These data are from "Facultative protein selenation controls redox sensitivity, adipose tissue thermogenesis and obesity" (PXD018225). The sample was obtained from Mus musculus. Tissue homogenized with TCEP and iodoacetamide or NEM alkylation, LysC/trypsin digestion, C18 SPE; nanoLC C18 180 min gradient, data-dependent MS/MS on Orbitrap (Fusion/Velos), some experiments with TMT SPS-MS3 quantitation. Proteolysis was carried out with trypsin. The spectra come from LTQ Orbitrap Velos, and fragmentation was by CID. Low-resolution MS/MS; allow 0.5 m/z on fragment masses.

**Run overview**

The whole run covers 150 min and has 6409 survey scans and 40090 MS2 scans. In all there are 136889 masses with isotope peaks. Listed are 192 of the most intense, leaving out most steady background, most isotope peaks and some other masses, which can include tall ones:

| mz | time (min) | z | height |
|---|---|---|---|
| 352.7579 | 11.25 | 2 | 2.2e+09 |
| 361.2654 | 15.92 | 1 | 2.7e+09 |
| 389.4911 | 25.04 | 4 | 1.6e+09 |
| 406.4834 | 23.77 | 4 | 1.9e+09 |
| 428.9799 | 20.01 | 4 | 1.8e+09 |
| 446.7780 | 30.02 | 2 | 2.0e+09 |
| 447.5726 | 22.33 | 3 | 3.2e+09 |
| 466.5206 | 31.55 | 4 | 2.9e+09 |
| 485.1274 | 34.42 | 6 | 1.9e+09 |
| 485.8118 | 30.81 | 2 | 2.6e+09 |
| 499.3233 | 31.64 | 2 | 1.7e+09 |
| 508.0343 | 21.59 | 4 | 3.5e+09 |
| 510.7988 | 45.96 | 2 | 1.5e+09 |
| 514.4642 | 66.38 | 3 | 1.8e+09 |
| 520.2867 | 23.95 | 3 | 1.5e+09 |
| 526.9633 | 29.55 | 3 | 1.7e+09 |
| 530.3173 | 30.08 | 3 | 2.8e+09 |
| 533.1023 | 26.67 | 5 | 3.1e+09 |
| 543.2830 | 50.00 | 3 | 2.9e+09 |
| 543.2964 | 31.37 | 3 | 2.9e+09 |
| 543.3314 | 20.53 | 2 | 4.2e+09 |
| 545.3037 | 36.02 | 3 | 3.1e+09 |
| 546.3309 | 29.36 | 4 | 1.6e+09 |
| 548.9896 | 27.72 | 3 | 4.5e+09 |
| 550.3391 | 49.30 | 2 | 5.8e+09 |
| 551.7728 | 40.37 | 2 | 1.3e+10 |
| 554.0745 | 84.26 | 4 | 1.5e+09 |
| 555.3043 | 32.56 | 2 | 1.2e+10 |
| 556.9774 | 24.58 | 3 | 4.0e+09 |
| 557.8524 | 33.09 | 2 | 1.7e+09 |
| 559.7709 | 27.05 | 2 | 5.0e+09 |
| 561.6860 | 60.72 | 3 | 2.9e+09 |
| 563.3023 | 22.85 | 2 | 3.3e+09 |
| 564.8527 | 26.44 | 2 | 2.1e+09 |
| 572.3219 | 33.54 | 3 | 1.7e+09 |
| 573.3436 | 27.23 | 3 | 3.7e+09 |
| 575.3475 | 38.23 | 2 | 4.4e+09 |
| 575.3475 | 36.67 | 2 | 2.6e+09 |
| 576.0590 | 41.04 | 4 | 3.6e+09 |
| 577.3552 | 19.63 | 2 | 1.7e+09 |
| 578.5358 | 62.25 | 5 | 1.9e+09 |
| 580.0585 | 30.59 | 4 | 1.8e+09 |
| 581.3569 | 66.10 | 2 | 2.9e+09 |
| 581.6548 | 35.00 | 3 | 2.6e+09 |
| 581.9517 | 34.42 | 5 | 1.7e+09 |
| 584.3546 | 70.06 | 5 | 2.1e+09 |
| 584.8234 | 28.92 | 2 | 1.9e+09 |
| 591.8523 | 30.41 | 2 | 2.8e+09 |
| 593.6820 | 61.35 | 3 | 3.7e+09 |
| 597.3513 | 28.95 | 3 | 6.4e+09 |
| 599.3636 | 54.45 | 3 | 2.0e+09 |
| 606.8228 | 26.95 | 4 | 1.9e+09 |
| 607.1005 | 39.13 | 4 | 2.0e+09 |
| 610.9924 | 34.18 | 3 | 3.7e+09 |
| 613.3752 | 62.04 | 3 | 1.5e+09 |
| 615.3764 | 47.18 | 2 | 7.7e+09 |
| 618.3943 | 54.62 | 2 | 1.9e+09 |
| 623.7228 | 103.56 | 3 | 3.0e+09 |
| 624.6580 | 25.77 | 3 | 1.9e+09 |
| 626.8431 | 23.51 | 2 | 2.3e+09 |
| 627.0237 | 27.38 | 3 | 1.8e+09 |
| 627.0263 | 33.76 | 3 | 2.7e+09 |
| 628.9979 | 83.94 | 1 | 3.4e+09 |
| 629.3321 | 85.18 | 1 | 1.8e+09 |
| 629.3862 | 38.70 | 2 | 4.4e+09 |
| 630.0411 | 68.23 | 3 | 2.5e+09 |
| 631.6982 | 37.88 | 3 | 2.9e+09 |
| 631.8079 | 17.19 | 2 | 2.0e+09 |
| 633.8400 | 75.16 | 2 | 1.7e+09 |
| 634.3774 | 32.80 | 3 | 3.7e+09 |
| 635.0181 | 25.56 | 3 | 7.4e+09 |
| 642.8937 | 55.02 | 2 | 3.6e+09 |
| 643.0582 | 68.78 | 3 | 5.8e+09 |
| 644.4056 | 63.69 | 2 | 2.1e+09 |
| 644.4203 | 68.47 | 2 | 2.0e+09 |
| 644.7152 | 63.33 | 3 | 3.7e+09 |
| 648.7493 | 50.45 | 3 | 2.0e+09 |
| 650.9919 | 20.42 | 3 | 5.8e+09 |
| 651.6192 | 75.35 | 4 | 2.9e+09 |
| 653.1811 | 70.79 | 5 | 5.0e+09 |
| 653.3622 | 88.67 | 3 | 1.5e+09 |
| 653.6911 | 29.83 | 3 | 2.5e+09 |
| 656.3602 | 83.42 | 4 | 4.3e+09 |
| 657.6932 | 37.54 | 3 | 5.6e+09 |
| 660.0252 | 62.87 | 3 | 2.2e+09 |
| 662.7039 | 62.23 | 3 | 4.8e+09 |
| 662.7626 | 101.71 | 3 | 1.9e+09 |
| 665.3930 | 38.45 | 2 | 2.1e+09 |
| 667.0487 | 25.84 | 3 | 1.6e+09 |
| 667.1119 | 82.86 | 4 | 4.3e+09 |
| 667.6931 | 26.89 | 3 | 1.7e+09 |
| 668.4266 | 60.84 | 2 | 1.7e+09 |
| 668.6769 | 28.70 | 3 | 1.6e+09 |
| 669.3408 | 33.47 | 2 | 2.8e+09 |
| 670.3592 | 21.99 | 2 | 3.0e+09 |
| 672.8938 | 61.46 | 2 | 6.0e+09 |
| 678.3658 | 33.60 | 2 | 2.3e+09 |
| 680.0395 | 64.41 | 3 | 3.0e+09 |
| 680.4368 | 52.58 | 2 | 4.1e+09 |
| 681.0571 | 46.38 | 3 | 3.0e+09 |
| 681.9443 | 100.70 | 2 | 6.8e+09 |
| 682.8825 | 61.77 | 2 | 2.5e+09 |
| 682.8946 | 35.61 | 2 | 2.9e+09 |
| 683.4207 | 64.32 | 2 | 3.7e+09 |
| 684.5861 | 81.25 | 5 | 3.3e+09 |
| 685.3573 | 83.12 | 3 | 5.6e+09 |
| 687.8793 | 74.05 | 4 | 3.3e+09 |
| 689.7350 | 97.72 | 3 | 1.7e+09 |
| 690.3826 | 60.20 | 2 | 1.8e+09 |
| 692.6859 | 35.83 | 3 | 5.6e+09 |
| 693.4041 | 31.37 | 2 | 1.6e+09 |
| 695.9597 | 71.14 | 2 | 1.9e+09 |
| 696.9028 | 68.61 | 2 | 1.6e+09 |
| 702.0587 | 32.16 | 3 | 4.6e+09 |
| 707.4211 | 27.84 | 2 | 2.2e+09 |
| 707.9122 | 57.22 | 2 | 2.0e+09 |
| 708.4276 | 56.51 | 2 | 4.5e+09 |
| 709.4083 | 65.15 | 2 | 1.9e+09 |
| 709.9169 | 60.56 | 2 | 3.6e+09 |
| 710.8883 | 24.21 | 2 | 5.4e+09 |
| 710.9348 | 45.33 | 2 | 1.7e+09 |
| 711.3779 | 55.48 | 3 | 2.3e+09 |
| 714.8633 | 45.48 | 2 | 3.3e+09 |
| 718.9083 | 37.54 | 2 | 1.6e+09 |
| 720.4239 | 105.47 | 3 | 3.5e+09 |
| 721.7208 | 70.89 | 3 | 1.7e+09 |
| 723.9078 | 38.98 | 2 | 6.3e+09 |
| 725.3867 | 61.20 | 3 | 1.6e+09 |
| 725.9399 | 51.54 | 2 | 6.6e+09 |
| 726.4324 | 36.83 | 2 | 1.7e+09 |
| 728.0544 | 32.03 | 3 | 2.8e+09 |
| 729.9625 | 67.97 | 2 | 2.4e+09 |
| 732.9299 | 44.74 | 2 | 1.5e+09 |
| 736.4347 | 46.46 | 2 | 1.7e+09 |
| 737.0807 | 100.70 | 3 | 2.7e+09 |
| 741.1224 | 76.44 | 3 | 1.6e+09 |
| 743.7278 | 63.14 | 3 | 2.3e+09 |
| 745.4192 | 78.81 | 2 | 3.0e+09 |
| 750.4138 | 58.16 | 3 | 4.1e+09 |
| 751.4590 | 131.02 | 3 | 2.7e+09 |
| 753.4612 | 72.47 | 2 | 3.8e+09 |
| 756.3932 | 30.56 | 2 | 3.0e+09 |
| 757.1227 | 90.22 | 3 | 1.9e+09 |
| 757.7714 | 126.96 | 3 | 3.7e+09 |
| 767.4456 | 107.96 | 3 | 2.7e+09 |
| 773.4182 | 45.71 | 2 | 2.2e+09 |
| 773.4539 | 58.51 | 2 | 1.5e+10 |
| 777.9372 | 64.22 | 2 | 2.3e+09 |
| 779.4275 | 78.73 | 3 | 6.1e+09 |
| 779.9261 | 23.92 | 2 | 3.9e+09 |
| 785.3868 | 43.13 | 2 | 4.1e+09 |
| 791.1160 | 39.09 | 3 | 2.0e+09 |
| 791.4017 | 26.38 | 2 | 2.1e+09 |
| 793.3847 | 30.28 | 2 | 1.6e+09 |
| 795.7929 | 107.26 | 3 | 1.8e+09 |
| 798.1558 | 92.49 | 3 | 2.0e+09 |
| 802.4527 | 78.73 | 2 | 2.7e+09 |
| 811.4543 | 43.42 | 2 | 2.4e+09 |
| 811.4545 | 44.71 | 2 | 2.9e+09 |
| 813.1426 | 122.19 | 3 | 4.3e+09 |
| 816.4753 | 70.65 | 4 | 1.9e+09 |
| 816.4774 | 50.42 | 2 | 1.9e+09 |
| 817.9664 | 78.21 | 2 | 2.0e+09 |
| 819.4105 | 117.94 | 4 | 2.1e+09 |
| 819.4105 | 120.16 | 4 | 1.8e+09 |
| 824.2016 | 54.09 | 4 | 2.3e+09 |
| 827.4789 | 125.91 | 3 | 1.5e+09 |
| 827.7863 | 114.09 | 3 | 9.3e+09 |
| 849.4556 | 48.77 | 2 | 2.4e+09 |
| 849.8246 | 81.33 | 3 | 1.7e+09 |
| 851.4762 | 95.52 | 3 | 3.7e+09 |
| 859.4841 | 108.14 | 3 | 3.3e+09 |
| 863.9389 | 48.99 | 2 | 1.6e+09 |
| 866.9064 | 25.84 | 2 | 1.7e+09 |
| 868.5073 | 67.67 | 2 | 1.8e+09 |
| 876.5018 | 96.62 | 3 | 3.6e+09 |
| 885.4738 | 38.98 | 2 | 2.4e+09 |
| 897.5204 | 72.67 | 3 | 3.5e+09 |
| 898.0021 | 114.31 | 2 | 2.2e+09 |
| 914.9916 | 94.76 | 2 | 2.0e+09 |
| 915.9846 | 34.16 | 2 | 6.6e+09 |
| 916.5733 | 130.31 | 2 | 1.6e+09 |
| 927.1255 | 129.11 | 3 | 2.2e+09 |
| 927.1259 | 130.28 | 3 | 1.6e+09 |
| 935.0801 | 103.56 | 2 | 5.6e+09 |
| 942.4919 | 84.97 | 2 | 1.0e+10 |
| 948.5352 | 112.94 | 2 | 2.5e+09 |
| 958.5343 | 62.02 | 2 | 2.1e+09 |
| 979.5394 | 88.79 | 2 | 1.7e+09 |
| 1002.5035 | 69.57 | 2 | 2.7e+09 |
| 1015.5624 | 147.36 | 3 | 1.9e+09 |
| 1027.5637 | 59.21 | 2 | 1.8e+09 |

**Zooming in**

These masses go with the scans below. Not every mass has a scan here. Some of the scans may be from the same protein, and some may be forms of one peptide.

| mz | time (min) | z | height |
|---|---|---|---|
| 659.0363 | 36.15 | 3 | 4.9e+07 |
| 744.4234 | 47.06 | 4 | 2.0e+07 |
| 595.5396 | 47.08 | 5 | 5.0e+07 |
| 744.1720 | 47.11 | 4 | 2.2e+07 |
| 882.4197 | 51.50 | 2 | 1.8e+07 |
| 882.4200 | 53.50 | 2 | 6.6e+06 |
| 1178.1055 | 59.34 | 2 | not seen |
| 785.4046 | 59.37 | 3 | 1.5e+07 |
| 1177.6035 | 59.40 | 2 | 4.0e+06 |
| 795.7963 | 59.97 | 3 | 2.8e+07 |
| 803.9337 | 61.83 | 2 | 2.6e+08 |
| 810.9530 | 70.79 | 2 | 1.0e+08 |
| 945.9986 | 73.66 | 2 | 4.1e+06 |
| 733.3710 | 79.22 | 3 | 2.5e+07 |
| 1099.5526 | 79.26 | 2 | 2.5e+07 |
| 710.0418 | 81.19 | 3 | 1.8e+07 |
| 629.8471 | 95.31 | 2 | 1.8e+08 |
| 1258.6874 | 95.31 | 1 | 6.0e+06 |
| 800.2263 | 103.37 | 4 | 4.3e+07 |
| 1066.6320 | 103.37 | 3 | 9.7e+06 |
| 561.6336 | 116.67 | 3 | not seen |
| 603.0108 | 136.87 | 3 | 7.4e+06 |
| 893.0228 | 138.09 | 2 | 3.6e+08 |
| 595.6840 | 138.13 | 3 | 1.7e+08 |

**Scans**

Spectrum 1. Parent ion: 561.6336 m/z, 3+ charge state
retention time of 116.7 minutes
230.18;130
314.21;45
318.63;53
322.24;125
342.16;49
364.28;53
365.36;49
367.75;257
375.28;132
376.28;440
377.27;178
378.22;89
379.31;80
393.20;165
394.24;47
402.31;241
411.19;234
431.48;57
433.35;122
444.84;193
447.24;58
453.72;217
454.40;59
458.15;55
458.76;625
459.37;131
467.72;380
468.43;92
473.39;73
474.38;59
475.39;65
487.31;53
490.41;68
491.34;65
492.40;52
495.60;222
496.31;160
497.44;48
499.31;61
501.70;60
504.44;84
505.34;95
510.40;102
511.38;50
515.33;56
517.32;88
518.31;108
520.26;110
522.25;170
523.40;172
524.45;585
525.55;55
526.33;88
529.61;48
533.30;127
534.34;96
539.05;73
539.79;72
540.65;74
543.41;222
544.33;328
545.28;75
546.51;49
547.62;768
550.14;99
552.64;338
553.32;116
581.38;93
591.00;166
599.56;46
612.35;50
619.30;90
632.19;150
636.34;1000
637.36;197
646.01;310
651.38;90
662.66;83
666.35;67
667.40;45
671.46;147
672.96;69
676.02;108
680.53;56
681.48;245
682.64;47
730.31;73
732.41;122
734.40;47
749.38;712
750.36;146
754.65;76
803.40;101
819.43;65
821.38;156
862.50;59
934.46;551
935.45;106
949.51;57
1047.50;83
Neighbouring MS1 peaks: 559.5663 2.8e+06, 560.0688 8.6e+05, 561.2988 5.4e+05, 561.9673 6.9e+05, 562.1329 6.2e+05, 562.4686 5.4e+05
Match: [TMT6plex]-C[Nethylmaleimide]LYSLINEAFR (confidence 99%)
Source protein: Peroxisomal bifunctional enzyme (Ehhadh, Q9DBM2)
Ions assigned: 636.34 y5, 749.38 y6, 458.76 b5-H2O 2+, 524.45 b6 2+, 934.46 b5, 467.72 b5 2+, 646.01 b8 2+, 681.48 b9 2+, 637.36 y5 iso1, 522.25 y4, 393.20 y3, 821.38 b4, 750.36 y6 iso1, 375.28 y6 2+ or y3-H2O, 322.24 y2, 553.32 b2-H2O, 935.45 b5 iso1, 803.40 b4-H2O, 581.38 b7 2+, 619.30 y5-NH3, 1047.50 b6, 475.39 y8 2+, 862.50 y7, 949.51 y8, 458.15 b1, 318.63 y5 2+, 734.40 b3, 394.24 y3 iso1

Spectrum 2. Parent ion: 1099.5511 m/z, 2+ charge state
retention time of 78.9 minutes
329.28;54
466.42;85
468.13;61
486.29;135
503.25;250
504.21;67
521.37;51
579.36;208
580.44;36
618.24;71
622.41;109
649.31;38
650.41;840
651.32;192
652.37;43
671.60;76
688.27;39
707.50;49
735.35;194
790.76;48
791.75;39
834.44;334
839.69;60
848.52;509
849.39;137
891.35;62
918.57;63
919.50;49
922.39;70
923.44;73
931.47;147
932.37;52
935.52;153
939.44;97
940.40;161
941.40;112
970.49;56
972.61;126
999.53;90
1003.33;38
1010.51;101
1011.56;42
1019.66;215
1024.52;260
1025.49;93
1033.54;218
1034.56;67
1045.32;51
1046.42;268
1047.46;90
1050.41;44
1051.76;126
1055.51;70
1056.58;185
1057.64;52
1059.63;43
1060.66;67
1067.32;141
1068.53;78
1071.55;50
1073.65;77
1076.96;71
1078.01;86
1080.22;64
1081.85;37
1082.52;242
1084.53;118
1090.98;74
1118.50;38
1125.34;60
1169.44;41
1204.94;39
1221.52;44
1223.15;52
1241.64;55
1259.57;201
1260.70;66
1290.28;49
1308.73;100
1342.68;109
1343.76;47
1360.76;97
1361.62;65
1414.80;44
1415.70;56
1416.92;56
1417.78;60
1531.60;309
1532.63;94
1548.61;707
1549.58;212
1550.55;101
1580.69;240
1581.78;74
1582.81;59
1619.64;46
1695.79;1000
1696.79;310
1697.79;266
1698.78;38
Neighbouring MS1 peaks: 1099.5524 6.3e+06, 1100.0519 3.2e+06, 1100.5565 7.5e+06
Match: [TMT6plex]-VHLAPPQTWTGYDPSWN (confidence 99%)
Source protein: Alpha-1,3-mannosyl-glycoprotein 2-beta-N-acetylglucosaminyltransferase (Mgat1, P27808)
Ions assigned: 1695.79 b13, 650.41 b4, 1548.61 y13, 848.52 b13 2+, 1696.79 b13 iso1, 1531.60 y13-NH3, 503.25 y4, 1580.69 b12, 1033.54 b16 2+, 1549.58 y13 iso1, 579.36 b3, 1259.57 b9, 651.32 b4 iso1, 1056.58 b8-NH3, 940.40 b15 2+, 935.52 y16 2+, 972.61 b7, 1342.68 b10-H2O, 622.41 a4, 939.44 y8, 1360.76 b10, 1532.63 y13-NH3 iso1, 466.42 b2, 1073.65 b8, 1581.78 b12 iso1, 618.24 y5, 922.39 y8-NH3, 1055.51 b8-H2O, 504.21 y4 iso1, 1260.70 b9 iso1, 1361.62 b10 iso1, 1125.34 y9, 1417.78 b11, 1241.64 b9-H2O, 329.28 b1, 1057.64 b8-NH3 iso1, 1619.64 y14, 580.44 b3 iso1

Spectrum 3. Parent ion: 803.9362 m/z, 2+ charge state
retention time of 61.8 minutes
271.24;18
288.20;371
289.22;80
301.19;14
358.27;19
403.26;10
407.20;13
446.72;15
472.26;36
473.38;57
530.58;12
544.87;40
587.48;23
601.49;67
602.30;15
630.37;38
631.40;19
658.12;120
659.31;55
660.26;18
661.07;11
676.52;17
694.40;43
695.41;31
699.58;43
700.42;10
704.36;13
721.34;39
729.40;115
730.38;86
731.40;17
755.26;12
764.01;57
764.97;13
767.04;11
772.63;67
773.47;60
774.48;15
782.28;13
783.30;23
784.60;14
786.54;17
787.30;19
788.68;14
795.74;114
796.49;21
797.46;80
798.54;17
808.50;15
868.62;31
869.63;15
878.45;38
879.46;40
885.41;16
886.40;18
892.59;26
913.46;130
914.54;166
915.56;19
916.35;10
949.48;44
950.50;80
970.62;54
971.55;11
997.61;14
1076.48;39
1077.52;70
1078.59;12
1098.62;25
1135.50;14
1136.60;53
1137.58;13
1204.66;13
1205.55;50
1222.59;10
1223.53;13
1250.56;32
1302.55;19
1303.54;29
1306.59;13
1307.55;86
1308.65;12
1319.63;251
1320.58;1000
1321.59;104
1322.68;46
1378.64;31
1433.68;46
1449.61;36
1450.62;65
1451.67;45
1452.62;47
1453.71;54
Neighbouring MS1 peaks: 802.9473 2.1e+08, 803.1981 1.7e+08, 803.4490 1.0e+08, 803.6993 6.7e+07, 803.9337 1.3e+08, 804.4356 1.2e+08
Match: [TMT6plex]-AGNWAAIYQDIR (confidence 99%)
Source protein: Tyrosine-protein phosphatase non-receptor type 1 (Ptpn1, P35821)
Ions assigned: 288.20 y2, 1319.63 b10, 913.46 b7, 729.40 b5, 795.74 precursor-NH3 2+, 949.48 y8, 694.40 y5, 1076.48 b8, 630.37 a4, 878.45 y7, 472.26 b3, 783.30 b6-NH3

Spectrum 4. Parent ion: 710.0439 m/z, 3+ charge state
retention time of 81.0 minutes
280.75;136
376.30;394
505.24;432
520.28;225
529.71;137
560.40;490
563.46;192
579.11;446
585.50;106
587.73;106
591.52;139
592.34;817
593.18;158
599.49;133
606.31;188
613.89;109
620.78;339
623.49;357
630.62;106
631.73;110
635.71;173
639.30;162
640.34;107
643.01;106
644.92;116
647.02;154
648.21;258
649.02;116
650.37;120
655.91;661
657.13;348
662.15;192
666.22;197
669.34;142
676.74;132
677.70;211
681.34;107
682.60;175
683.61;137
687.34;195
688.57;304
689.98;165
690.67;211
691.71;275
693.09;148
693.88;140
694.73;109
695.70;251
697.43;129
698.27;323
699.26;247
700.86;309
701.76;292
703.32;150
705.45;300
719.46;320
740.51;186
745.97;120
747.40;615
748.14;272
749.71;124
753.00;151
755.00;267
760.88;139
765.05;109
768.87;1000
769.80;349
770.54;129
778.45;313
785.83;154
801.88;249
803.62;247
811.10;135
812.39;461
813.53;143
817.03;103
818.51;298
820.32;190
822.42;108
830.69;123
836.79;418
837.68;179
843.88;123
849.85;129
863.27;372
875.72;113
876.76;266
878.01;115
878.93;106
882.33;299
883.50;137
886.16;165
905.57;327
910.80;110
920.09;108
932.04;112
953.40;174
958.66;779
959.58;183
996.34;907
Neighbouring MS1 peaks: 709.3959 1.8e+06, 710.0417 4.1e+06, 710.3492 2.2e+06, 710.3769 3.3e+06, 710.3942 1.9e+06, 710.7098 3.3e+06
Match: [TMT6plex]-C[Nethylmaleimide]EFQDAYVLLSEK[TMT6plex] (confidence 85%); [TMT6plex]-RFGEYNSNISPEEK[TMT6plex] (confidence 10%)
More than one sequence is compatible with the scan.
Source protein: 60 kDa heat shock protein, mitochondrial (Hspd1, P63038)
Ions assigned, taking the likeliest candidate: 768.87 b10 2+, 592.34 y3, 655.91 b8 2+, 812.39 b11 2+, 505.24 y2, 376.30 y1, 698.27 y10 2+, 705.45 y4, 818.51 y5, 606.31 b7 2+, 593.18 y3 iso1

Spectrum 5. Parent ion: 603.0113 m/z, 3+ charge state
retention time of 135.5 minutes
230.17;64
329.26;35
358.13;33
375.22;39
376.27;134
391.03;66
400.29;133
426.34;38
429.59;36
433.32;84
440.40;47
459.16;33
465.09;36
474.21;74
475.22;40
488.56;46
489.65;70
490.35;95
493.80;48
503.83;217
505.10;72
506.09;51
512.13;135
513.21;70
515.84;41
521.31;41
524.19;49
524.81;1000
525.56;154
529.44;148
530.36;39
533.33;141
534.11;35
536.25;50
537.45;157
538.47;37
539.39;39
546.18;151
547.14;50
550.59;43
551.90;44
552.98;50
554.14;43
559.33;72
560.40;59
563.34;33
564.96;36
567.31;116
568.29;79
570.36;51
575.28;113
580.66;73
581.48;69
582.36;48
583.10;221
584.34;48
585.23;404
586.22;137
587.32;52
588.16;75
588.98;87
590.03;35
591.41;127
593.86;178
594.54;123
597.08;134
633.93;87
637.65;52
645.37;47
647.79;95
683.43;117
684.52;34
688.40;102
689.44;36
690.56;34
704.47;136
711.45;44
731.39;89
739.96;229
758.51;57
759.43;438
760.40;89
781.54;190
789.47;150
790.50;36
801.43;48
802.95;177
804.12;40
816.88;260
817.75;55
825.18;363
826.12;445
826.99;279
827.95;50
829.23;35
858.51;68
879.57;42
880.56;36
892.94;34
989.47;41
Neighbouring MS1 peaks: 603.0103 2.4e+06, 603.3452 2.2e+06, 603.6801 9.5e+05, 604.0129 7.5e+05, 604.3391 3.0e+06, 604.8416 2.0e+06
Match: unassigned

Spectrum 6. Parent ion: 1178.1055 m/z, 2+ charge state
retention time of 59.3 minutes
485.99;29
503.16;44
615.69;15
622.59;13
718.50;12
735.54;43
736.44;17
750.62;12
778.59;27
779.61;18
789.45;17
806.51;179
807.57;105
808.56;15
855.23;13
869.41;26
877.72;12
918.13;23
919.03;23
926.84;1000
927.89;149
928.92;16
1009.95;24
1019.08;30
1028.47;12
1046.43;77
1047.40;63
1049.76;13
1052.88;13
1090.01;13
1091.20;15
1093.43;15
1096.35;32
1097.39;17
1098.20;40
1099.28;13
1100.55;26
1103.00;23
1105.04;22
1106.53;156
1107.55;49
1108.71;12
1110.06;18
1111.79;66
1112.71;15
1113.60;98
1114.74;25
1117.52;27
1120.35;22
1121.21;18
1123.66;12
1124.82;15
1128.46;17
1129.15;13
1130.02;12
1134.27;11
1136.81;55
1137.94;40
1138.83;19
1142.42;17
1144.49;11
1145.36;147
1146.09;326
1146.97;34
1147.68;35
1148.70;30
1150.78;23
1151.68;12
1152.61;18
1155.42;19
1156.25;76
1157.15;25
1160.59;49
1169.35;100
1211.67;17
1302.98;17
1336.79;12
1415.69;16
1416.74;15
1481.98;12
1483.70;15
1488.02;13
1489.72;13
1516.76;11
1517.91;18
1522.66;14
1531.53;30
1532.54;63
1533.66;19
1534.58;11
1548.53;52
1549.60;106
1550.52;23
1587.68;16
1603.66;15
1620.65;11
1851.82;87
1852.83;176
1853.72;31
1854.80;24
Match: [TMT6plex]-RVHLAPPQ[Deamidated]TWTGYDPSWN (confidence 45%); [TMT6plex]-RVHLAPPQTWTGYDPSWN isolated at M+1 (confidence 45%)
The 1 Da shift has two readings: isotope or deamidation.
Source protein: Alpha-1,3-mannosyl-glycoprotein 2-beta-N-acetylglucosaminyltransferase (Mgat1, P27808)
Ions assigned, taking the likeliest candidate: 926.84 b14 2+ or y16-H2O 2+, 806.51 b5, 1852.83 b14, 1549.60 y13, 807.57 b5 iso1, 1169.35 precursor-H2O 2+, 1532.54 y13-NH3, 503.16 y4, 735.54 b4, 1531.53 y13-H2O, 778.59 a5, 869.41 b13 2+, 1550.52 y13 iso1, 1533.66 y13-NH3 iso1, 736.44 b4 iso1

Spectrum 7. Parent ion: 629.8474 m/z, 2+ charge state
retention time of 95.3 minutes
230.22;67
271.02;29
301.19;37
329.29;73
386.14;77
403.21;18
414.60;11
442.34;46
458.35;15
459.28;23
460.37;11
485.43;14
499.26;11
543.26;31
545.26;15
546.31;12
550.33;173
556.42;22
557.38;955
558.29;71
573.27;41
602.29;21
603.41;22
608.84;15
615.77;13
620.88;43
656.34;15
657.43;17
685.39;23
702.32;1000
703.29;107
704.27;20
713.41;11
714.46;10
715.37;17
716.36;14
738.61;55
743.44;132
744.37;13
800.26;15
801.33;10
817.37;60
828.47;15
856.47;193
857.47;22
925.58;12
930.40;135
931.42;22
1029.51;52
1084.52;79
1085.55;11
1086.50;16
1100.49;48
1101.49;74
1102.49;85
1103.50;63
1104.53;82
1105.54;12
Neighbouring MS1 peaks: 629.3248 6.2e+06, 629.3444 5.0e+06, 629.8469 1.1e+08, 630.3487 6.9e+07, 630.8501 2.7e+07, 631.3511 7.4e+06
Match: [TMT6plex]-VLDWIC[Nethylmaleimide]R (confidence 99%)
Source protein: Phosphoenolpyruvate carboxykinase [GTP], mitochondrial (Pck2, Q8BH04)
Ions assigned: 702.32 y4, 557.38 b3, 856.47 b5, 930.40 y6, 743.44 b4, 703.29 y4 iso1, 1084.52 b6, 386.14 y2-NH3, 329.29 b1, 558.29 b3 iso1, 817.37 y5, 442.34 b2, 620.88 precursor-H2O 2+, 301.19 a1, 685.39 y4-NH3, 857.47 b5 iso1, 931.42 y6 iso1, 403.21 y2, 744.37 b4 iso1, 1085.55 b6 iso1

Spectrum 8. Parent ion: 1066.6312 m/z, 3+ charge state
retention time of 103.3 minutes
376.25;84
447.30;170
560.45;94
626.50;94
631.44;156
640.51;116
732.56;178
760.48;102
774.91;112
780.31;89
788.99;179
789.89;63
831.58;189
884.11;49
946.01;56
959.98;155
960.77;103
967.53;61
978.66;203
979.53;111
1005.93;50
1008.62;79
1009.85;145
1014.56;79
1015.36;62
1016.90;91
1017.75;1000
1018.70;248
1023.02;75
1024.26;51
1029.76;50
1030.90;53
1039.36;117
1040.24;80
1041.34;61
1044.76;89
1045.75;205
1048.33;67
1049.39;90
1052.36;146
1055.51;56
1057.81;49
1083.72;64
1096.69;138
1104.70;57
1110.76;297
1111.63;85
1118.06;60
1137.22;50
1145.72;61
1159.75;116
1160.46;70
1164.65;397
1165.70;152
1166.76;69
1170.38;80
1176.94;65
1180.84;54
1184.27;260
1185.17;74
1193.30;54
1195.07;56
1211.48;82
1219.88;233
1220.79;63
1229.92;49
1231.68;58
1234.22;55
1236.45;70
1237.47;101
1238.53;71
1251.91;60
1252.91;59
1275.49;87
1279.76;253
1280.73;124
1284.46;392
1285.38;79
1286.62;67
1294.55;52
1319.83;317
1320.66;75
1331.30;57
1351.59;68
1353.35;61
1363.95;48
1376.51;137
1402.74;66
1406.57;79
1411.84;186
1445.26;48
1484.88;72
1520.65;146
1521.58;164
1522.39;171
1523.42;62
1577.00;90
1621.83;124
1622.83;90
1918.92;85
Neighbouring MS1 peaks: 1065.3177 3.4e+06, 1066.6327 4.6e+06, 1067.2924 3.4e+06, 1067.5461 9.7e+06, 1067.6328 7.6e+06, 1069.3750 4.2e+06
Match: [TMT6plex]-RILNK[TMT6plex]PVPSLPNMDSVFAEAIAK[TMT6plex] (confidence 99%)
Source protein: Peroxisomal bifunctional enzyme (Ehhadh, Q9DBM2)
Ions assigned: 1017.75 b14 2+, 1164.65 y9, 1284.46 b19 2+, 1319.83 b20 2+, 1110.76 b16 2+, 1184.27 b17 2+, 1279.76 y10, 1219.88 b18 2+, 978.66 y7, 831.58 y6, 1411.84 b22 2+, 788.99 b10 2+, 732.56 b9 2+, 447.30 y2, 631.44 y4, 959.98 y16 2+ or b13 2+, 1165.70 y9 iso1, 1052.36 b15-H2O 2+, 1009.85 y17 2+, 1376.51 b21 2+, 1280.73 y10 iso1, 1621.83 y13, 979.53 y7 iso1, 760.48 y5, 560.45 y3, 1577.00 b10, 1622.83 y13 iso1, 1918.92 y16, 376.25 y1, 1008.62 b14-H2O 2+, 1083.72 b5, 1251.91 a7, 1180.84 b6

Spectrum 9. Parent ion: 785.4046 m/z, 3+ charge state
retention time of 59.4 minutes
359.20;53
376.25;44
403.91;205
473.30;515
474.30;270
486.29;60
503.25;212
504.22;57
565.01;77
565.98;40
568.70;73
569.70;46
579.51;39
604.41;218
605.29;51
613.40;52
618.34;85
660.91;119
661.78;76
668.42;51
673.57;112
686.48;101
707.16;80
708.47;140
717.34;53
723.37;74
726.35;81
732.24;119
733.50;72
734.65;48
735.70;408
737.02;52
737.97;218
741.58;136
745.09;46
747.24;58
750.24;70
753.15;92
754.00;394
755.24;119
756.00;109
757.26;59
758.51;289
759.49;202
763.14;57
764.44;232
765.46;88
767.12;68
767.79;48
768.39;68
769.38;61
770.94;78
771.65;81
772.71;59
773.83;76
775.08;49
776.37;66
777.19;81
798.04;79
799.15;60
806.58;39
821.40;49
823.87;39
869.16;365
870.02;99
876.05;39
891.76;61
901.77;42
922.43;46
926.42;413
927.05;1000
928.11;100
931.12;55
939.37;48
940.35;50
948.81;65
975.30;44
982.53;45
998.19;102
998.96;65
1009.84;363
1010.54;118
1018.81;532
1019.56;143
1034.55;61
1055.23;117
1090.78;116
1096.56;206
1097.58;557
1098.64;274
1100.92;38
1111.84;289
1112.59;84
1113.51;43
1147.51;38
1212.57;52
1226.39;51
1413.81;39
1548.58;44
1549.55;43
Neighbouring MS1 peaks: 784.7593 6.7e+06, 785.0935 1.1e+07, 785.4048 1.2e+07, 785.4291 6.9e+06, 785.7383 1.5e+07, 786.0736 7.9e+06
Compared with scan 2, the neutral mass is about 156.10 Da heavier. Recurring here: scan 2's y4, y5, y8 and y13. Moved by the same mass, divided by the ion's charge: that scan's b4 to 806.58 (b5 here), b13 2+ to 926.42 (b14 2+ here), b15 2+ to 1018.81 (b16 2+ here), b16 2+ to 1111.84 (b17 2+ here).
Match: [TMT6plex]-RVHLAPPQTWTGYDPSWN (confidence 99%)
Source protein: Alpha-1,3-mannosyl-glycoprotein 2-beta-N-acetylglucosaminyltransferase (Mgat1, P27808)
Ions assigned: 1018.81 b16 2+, 926.42 b14 2+, 735.70 b4 or b17-H2O 3+, 869.16 b13 2+, 1009.84 b16-H2O 2+, 1111.84 b17 2+, 764.44 y6-NH3, 604.41 b3-H2O, 503.25 y4, 403.91 b5 2+, 708.47 b10 2+, 741.58 b17 3+, 765.46 y6-NH3 iso1, 618.34 y5, 504.22 y4 iso1, 1226.39 y10, 939.37 y8, 1548.58 y13, 1549.55 y13 iso1, 806.58 b5

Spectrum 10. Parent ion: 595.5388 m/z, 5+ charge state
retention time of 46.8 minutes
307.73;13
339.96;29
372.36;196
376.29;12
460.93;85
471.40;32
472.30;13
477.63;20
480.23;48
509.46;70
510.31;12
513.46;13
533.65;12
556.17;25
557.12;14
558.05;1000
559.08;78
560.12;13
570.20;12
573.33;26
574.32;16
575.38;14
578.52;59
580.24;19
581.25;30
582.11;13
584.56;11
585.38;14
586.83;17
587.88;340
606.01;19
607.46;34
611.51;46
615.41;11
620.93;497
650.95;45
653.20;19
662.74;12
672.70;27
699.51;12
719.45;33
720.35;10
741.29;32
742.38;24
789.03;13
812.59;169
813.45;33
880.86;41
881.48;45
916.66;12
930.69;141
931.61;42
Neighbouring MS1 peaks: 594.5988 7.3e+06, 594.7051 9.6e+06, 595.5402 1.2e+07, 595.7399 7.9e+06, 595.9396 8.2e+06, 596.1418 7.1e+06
Match: [TMT6plex]-ELSREDLDLPPEHVPPPPRPPK[TMT6plex] (confidence 99%)
Source protein: Tyrosine-protein phosphatase non-receptor type 1 (Ptpn1, P35821)
Ions assigned: 558.05 y8 2+, 620.93 b14 3+, 587.88 b13 3+, 812.59 b12 2+, 930.69 b14 2+, 460.93 y6 2+, 509.46 y7 2+, 480.23 b6 2+, 650.95 b9 2+, 880.86 b13 2+, 607.46 y9 2+

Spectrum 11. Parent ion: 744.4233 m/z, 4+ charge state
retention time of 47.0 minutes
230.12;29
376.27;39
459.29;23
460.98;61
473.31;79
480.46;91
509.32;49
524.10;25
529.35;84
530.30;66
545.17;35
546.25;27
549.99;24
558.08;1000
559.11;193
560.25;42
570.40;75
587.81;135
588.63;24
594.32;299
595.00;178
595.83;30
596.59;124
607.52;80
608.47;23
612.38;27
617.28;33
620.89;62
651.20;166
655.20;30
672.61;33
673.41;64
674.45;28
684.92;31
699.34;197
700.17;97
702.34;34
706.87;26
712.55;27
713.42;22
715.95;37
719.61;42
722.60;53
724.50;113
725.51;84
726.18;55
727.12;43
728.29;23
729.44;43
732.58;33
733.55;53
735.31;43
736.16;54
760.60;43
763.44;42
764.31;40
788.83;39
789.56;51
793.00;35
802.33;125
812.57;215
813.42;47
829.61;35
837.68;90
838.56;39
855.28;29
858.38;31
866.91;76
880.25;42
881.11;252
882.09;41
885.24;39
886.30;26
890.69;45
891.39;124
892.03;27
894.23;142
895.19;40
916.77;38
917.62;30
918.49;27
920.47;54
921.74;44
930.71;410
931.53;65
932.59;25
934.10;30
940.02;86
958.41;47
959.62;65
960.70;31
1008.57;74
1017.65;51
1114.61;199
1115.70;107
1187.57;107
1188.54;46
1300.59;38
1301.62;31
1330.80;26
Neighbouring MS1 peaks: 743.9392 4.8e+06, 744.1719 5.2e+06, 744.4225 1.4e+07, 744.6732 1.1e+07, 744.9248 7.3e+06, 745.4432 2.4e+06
Match: [TMT6plex]-ELSREDLDLPPEHVPPPPRPPK[TMT6plex] isolated at M+1 (confidence 99%)
Source protein: Tyrosine-protein phosphatase non-receptor type 1 (Ptpn1, P35821)
Ions assigned: 558.08 y8 2+, 930.71 b14 2+, 594.32 b8 2+, 881.11 b13 2+, 812.57 b12 2+, 1114.61 y8, 699.34 b10 2+, 651.20 b9 2+, 894.23 y14 2+, 587.81 b13 3+, 802.33 b19 3+, 596.59 y14 3+, 1115.70 y8 iso1, 1187.57 b8, 480.46 b6 2+, 837.68 y13 2+, 473.31 y2, 570.40 y3, 920.47 y6, 1017.65 y7, 1188.54 b8 iso1, 376.27 y1, 1300.59 b9, 1301.62 b9 iso1

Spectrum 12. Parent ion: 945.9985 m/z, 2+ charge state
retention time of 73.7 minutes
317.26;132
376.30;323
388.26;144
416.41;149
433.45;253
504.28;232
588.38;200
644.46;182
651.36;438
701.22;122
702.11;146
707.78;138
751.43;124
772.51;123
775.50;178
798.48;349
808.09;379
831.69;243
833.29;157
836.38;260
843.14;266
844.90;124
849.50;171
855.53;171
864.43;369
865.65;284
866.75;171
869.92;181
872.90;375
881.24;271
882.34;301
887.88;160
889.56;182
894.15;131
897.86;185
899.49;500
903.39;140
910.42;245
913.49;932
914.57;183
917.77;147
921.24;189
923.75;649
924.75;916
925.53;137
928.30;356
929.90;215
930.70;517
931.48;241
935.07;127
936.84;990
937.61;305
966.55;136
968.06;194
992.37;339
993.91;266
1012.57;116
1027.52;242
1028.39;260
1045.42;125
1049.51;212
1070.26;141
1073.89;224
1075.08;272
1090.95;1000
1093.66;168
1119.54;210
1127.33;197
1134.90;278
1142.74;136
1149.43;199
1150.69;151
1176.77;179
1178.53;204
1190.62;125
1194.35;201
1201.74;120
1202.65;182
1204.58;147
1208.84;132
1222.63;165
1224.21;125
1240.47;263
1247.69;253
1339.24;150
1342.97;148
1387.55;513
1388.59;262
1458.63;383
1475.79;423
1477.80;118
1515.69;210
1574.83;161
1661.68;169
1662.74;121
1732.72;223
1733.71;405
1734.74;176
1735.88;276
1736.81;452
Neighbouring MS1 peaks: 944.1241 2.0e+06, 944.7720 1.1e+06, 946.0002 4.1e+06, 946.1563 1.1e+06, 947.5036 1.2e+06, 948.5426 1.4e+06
Match: [TMT6plex]-SVC[Nethylmaleimide]GYQTFFAGK[TMT6plex] (confidence 99%)
Source protein: N-acetylglucosamine-6-sulfatase (Gns, Q8BFR4)
Ions assigned: 936.84 precursor-H2O 2+, 1387.55 b9, 899.49 y6, 651.36 y4, 1475.79 y10, 1458.63 b10, 864.43 b5, 798.48 y5, 992.37 b6, 376.30 y1, 1240.47 b8, 1388.59 b9 iso1, 836.38 a5, 1247.69 y9, 1027.52 y7, 504.28 y3, 1515.69 b11, 1222.63 b8-H2O, 1574.83 y11, 388.26 a2, 317.26 b1, 1190.62 y8, 701.22 b4

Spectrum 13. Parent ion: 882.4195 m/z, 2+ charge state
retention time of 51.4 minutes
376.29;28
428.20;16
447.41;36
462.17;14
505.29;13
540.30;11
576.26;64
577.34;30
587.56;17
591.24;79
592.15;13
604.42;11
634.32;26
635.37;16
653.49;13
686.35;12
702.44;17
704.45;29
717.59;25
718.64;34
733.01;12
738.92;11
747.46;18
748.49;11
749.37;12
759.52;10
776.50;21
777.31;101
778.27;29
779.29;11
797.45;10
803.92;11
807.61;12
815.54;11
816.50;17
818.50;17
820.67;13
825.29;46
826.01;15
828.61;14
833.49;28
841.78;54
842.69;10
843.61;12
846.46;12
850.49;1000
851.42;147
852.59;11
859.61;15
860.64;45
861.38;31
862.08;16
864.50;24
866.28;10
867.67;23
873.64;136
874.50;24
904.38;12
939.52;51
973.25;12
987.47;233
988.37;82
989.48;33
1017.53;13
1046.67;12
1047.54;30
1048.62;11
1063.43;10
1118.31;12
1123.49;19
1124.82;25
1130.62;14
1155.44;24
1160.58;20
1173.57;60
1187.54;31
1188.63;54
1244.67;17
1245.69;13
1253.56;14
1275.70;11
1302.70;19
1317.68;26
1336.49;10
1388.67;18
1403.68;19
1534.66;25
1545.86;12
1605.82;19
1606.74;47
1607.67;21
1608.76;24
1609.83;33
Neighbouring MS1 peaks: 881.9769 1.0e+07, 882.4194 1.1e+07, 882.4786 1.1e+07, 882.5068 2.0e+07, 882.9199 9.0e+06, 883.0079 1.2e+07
Match: C[Nethylmaleimide]AQYWPQQEEK[TMT6plex] (confidence 99%)
Source protein: Tyrosine-protein phosphatase non-receptor type 1 (Ptpn1, P35821)
Ions assigned: 987.47 y6, 873.64 precursor-H2O 2+, 777.31 b5, 988.37 y6 iso1, 591.24 b4, 1173.57 y7, 778.27 b5 iso1, 376.29 y1, 634.32 y3, 1155.44 y7-H2O, 592.15 b4 iso1

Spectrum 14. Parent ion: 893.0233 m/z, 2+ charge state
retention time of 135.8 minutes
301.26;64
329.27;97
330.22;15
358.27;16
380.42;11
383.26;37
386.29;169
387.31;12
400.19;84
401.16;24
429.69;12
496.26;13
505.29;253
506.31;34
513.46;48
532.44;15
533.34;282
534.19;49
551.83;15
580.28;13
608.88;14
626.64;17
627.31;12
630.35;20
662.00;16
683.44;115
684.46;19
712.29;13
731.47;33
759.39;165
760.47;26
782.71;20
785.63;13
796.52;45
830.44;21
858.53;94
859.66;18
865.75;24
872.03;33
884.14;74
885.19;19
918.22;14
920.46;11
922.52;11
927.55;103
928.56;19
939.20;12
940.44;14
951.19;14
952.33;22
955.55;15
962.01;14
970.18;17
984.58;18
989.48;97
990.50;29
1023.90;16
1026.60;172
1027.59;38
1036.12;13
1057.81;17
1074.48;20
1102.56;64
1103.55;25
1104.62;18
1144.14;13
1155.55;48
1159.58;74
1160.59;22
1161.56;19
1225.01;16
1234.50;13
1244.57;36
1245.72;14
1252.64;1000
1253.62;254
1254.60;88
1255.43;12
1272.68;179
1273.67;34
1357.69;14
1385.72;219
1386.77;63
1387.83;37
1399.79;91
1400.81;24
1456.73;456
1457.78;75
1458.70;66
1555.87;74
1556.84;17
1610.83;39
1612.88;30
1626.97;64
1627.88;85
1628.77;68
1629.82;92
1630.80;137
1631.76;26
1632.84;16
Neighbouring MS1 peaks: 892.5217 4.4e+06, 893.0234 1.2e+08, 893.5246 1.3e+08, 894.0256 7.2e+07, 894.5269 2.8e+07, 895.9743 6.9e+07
Match: [TMT6plex]-VGFPEVMLGILPGAR (confidence 99%)
Source protein: Peroxisomal bifunctional enzyme (Ehhadh, Q9DBM2)
Ions assigned: 1252.64 y12, 1456.73 y14, 533.34 b3, 1253.62 y12 iso1, 505.29 a3, 1385.72 b11, 1272.68 b10, 1026.60 y10, 386.29 b2, 759.39 b5, 683.44 y7, 927.55 y9, 989.48 b7, 329.27 b1, 858.53 b6, 1399.79 y13, 400.19 y4, 1457.78 y14 iso1, 1159.58 b9, 884.14 precursor-H2O 2+, 1102.56 b8, 301.26 a1, 1386.77 b11 iso1, 534.19 b3 iso1, 513.46 y5, 1155.55 y11, 796.52 y8, 1610.83 b14, 1027.59 y10 iso1, 383.26 y4-NH3, 1273.67 b10 iso1, 731.47 a5, 990.50 b7 iso1, 760.47 b5 iso1, 1103.55 b8 iso1, 1400.81 y13 iso1, 401.16 y4 iso1, 1160.59 b9 iso1, 830.44 a6, 684.46 y7 iso1, 928.56 y9 iso1, 859.66 b6 iso1, 387.31 b2 iso1

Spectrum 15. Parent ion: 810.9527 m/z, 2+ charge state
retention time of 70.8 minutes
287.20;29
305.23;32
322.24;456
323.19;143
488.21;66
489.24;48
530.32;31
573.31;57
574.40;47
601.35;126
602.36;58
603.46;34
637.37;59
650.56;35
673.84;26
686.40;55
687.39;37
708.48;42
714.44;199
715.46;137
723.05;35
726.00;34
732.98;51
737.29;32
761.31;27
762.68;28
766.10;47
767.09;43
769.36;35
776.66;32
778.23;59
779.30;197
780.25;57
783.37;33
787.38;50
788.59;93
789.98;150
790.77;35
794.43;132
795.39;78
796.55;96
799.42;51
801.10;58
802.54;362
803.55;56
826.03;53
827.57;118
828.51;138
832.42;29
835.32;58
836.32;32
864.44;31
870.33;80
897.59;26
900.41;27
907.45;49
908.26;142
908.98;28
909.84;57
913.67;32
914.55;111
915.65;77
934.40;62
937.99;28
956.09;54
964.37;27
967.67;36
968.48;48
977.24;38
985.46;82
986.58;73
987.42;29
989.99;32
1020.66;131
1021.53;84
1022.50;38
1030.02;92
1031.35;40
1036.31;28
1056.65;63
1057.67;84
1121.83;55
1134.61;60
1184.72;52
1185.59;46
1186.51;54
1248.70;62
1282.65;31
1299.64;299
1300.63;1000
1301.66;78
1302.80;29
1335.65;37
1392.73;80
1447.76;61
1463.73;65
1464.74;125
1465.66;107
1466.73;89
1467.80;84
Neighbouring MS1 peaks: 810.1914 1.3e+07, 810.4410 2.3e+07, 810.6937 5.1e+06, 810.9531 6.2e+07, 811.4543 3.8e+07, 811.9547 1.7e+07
Match: [TMT6plex]-GSNLLLSAAQDFR (confidence 99%)
Source protein: Soluble calcium-activated nucleotidase 1 (Cant1, Q8VCF1)
Ions assigned: 322.24 y2, 1299.64 b11, 714.44 b5, 794.43 y7, 1020.66 y9, 601.35 b4, 827.57 b6, 914.55 b7, 1021.53 y9 iso1, 795.39 y7 iso1, 915.65 b7 iso1, 488.21 b3, 1056.65 b9, 602.36 b4 iso1, 573.31 a4, 686.40 a5, 1184.72 b10, 907.45 y8, 1185.59 b10 iso1, 967.67 b8-H2O, 305.23 y2-NH3, 1282.65 b11-NH3, 287.20 b1, 897.59 b7-NH3

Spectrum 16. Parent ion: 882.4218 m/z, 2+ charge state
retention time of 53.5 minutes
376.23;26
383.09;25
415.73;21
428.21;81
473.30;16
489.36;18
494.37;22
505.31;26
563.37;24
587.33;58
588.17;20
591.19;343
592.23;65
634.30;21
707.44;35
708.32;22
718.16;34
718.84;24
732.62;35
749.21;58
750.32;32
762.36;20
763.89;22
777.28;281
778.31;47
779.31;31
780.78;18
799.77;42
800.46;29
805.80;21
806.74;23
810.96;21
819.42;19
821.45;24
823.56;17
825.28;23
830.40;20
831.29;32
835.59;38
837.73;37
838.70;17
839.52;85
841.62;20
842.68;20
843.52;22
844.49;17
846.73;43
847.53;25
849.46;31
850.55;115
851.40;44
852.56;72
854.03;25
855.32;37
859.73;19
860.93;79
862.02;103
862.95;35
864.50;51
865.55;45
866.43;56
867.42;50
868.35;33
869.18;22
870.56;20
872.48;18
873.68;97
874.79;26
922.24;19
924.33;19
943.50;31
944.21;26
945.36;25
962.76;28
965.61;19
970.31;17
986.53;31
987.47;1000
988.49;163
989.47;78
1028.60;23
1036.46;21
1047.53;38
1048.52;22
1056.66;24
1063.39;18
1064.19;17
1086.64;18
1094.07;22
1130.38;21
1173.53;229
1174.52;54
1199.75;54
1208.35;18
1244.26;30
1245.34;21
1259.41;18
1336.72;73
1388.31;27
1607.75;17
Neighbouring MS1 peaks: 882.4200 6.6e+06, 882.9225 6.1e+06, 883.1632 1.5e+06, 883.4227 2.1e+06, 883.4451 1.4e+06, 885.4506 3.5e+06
The same precursor as scan 13, but 2 min later. Recurring here: that scan's b4, b5, y1, y3, y6 and y7.
Match: C[Nethylmaleimide]AQYWPQQEEK[TMT6plex] (confidence 99%)
Source protein: Tyrosine-protein phosphatase non-receptor type 1 (Ptpn1, P35821)
Ions assigned: 987.47 y6, 591.19 b4, 777.28 b5, 1173.53 y7, 988.49 y6 iso1, 873.68 precursor-H2O 2+, 428.21 b3, 1336.72 y8, 592.23 b4 iso1, 1174.52 y7 iso1, 778.31 b5 iso1, 505.31 y2, 376.23 y1, 1130.38 b8, 634.30 y3, 762.36 y4

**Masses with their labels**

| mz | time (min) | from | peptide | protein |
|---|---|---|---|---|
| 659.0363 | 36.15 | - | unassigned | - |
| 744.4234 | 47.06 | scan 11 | [TMT6plex]-ELSREDLDLPPEHVPPPPRPPK[TMT6plex] isolated at M+1 | Ptpn1 |
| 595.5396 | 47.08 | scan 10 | [TMT6plex]-ELSREDLDLPPEHVPPPPRPPK[TMT6plex] | Ptpn1 |
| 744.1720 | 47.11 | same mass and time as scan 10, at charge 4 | [TMT6plex]-ELSREDLDLPPEHVPPPPRPPK[TMT6plex] | Ptpn1 |
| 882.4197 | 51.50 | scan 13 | C[Nethylmaleimide]AQYWPQQEEK[TMT6plex] | Ptpn1 |
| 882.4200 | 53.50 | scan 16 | C[Nethylmaleimide]AQYWPQQEEK[TMT6plex] | Ptpn1 |
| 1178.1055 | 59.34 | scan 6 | [TMT6plex]-RVHLAPPQ[Deamidated]TWTGYDPSWN (uncertain) | Mgat1 |
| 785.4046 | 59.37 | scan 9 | [TMT6plex]-RVHLAPPQTWTGYDPSWN | Mgat1 |
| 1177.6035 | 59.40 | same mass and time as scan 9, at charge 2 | [TMT6plex]-RVHLAPPQTWTGYDPSWN | Mgat1 |
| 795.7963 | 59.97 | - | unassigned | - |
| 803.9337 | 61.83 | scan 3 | [TMT6plex]-AGNWAAIYQDIR | Ptpn1 |
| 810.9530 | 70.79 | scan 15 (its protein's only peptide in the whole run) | [TMT6plex]-GSNLLLSAAQDFR | Cant1 (rests on one peptide) |
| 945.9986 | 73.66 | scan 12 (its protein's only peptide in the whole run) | [TMT6plex]-SVC[Nethylmaleimide]GYQTFFAGK[TMT6plex] | Gns (rests on one peptide) |
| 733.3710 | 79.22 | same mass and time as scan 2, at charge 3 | [TMT6plex]-VHLAPPQTWTGYDPSWN | Mgat1 |
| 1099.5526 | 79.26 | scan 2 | [TMT6plex]-VHLAPPQTWTGYDPSWN | Mgat1 |
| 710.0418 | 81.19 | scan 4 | [TMT6plex]-C[Nethylmaleimide]EFQDAYVLLSEK[TMT6plex] | Hspd1 |
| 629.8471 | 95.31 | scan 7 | [TMT6plex]-VLDWIC[Nethylmaleimide]R | Pck2 |
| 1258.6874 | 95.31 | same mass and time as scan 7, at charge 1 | [TMT6plex]-VLDWIC[Nethylmaleimide]R | Pck2 |
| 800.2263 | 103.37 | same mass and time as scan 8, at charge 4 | [TMT6plex]-RILNK[TMT6plex]PVPSLPNMDSVFAEAIAK[TMT6plex] | Ehhadh |
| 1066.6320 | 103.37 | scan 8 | [TMT6plex]-RILNK[TMT6plex]PVPSLPNMDSVFAEAIAK[TMT6plex] | Ehhadh |
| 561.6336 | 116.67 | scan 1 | [TMT6plex]-C[Nethylmaleimide]LYSLINEAFR | Ehhadh |
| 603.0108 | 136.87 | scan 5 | unassigned | - |
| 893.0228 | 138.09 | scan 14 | [TMT6plex]-VGFPEVMLGILPGAR | Ehhadh |
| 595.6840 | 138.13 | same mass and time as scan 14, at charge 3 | [TMT6plex]-VGFPEVMLGILPGAR | Ehhadh |

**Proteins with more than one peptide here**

- Scans 1, 8 and 14: 3 peptides of Peroxisomal bifunctional enzyme (Ehhadh, Q9DBM2). These scans cover residues 118-132, 195-217 and 618-628 of its 718 residues.
- Scans 2, 6 and 9: 2 peptides of Alpha-1,3-mannosyl-glycoprotein 2-beta-N-acetylglucosaminyltransferase (Mgat1, P27808). These scans cover residues 430-447 of its 447 residues.
- Scans 3, 10, 11, 13 and 16: 3 peptides of Tyrosine-protein phosphatase non-receptor type 1 (Ptpn1, P35821). These scans cover residues 13-24, 121-131 and 293-314 of its 432 residues.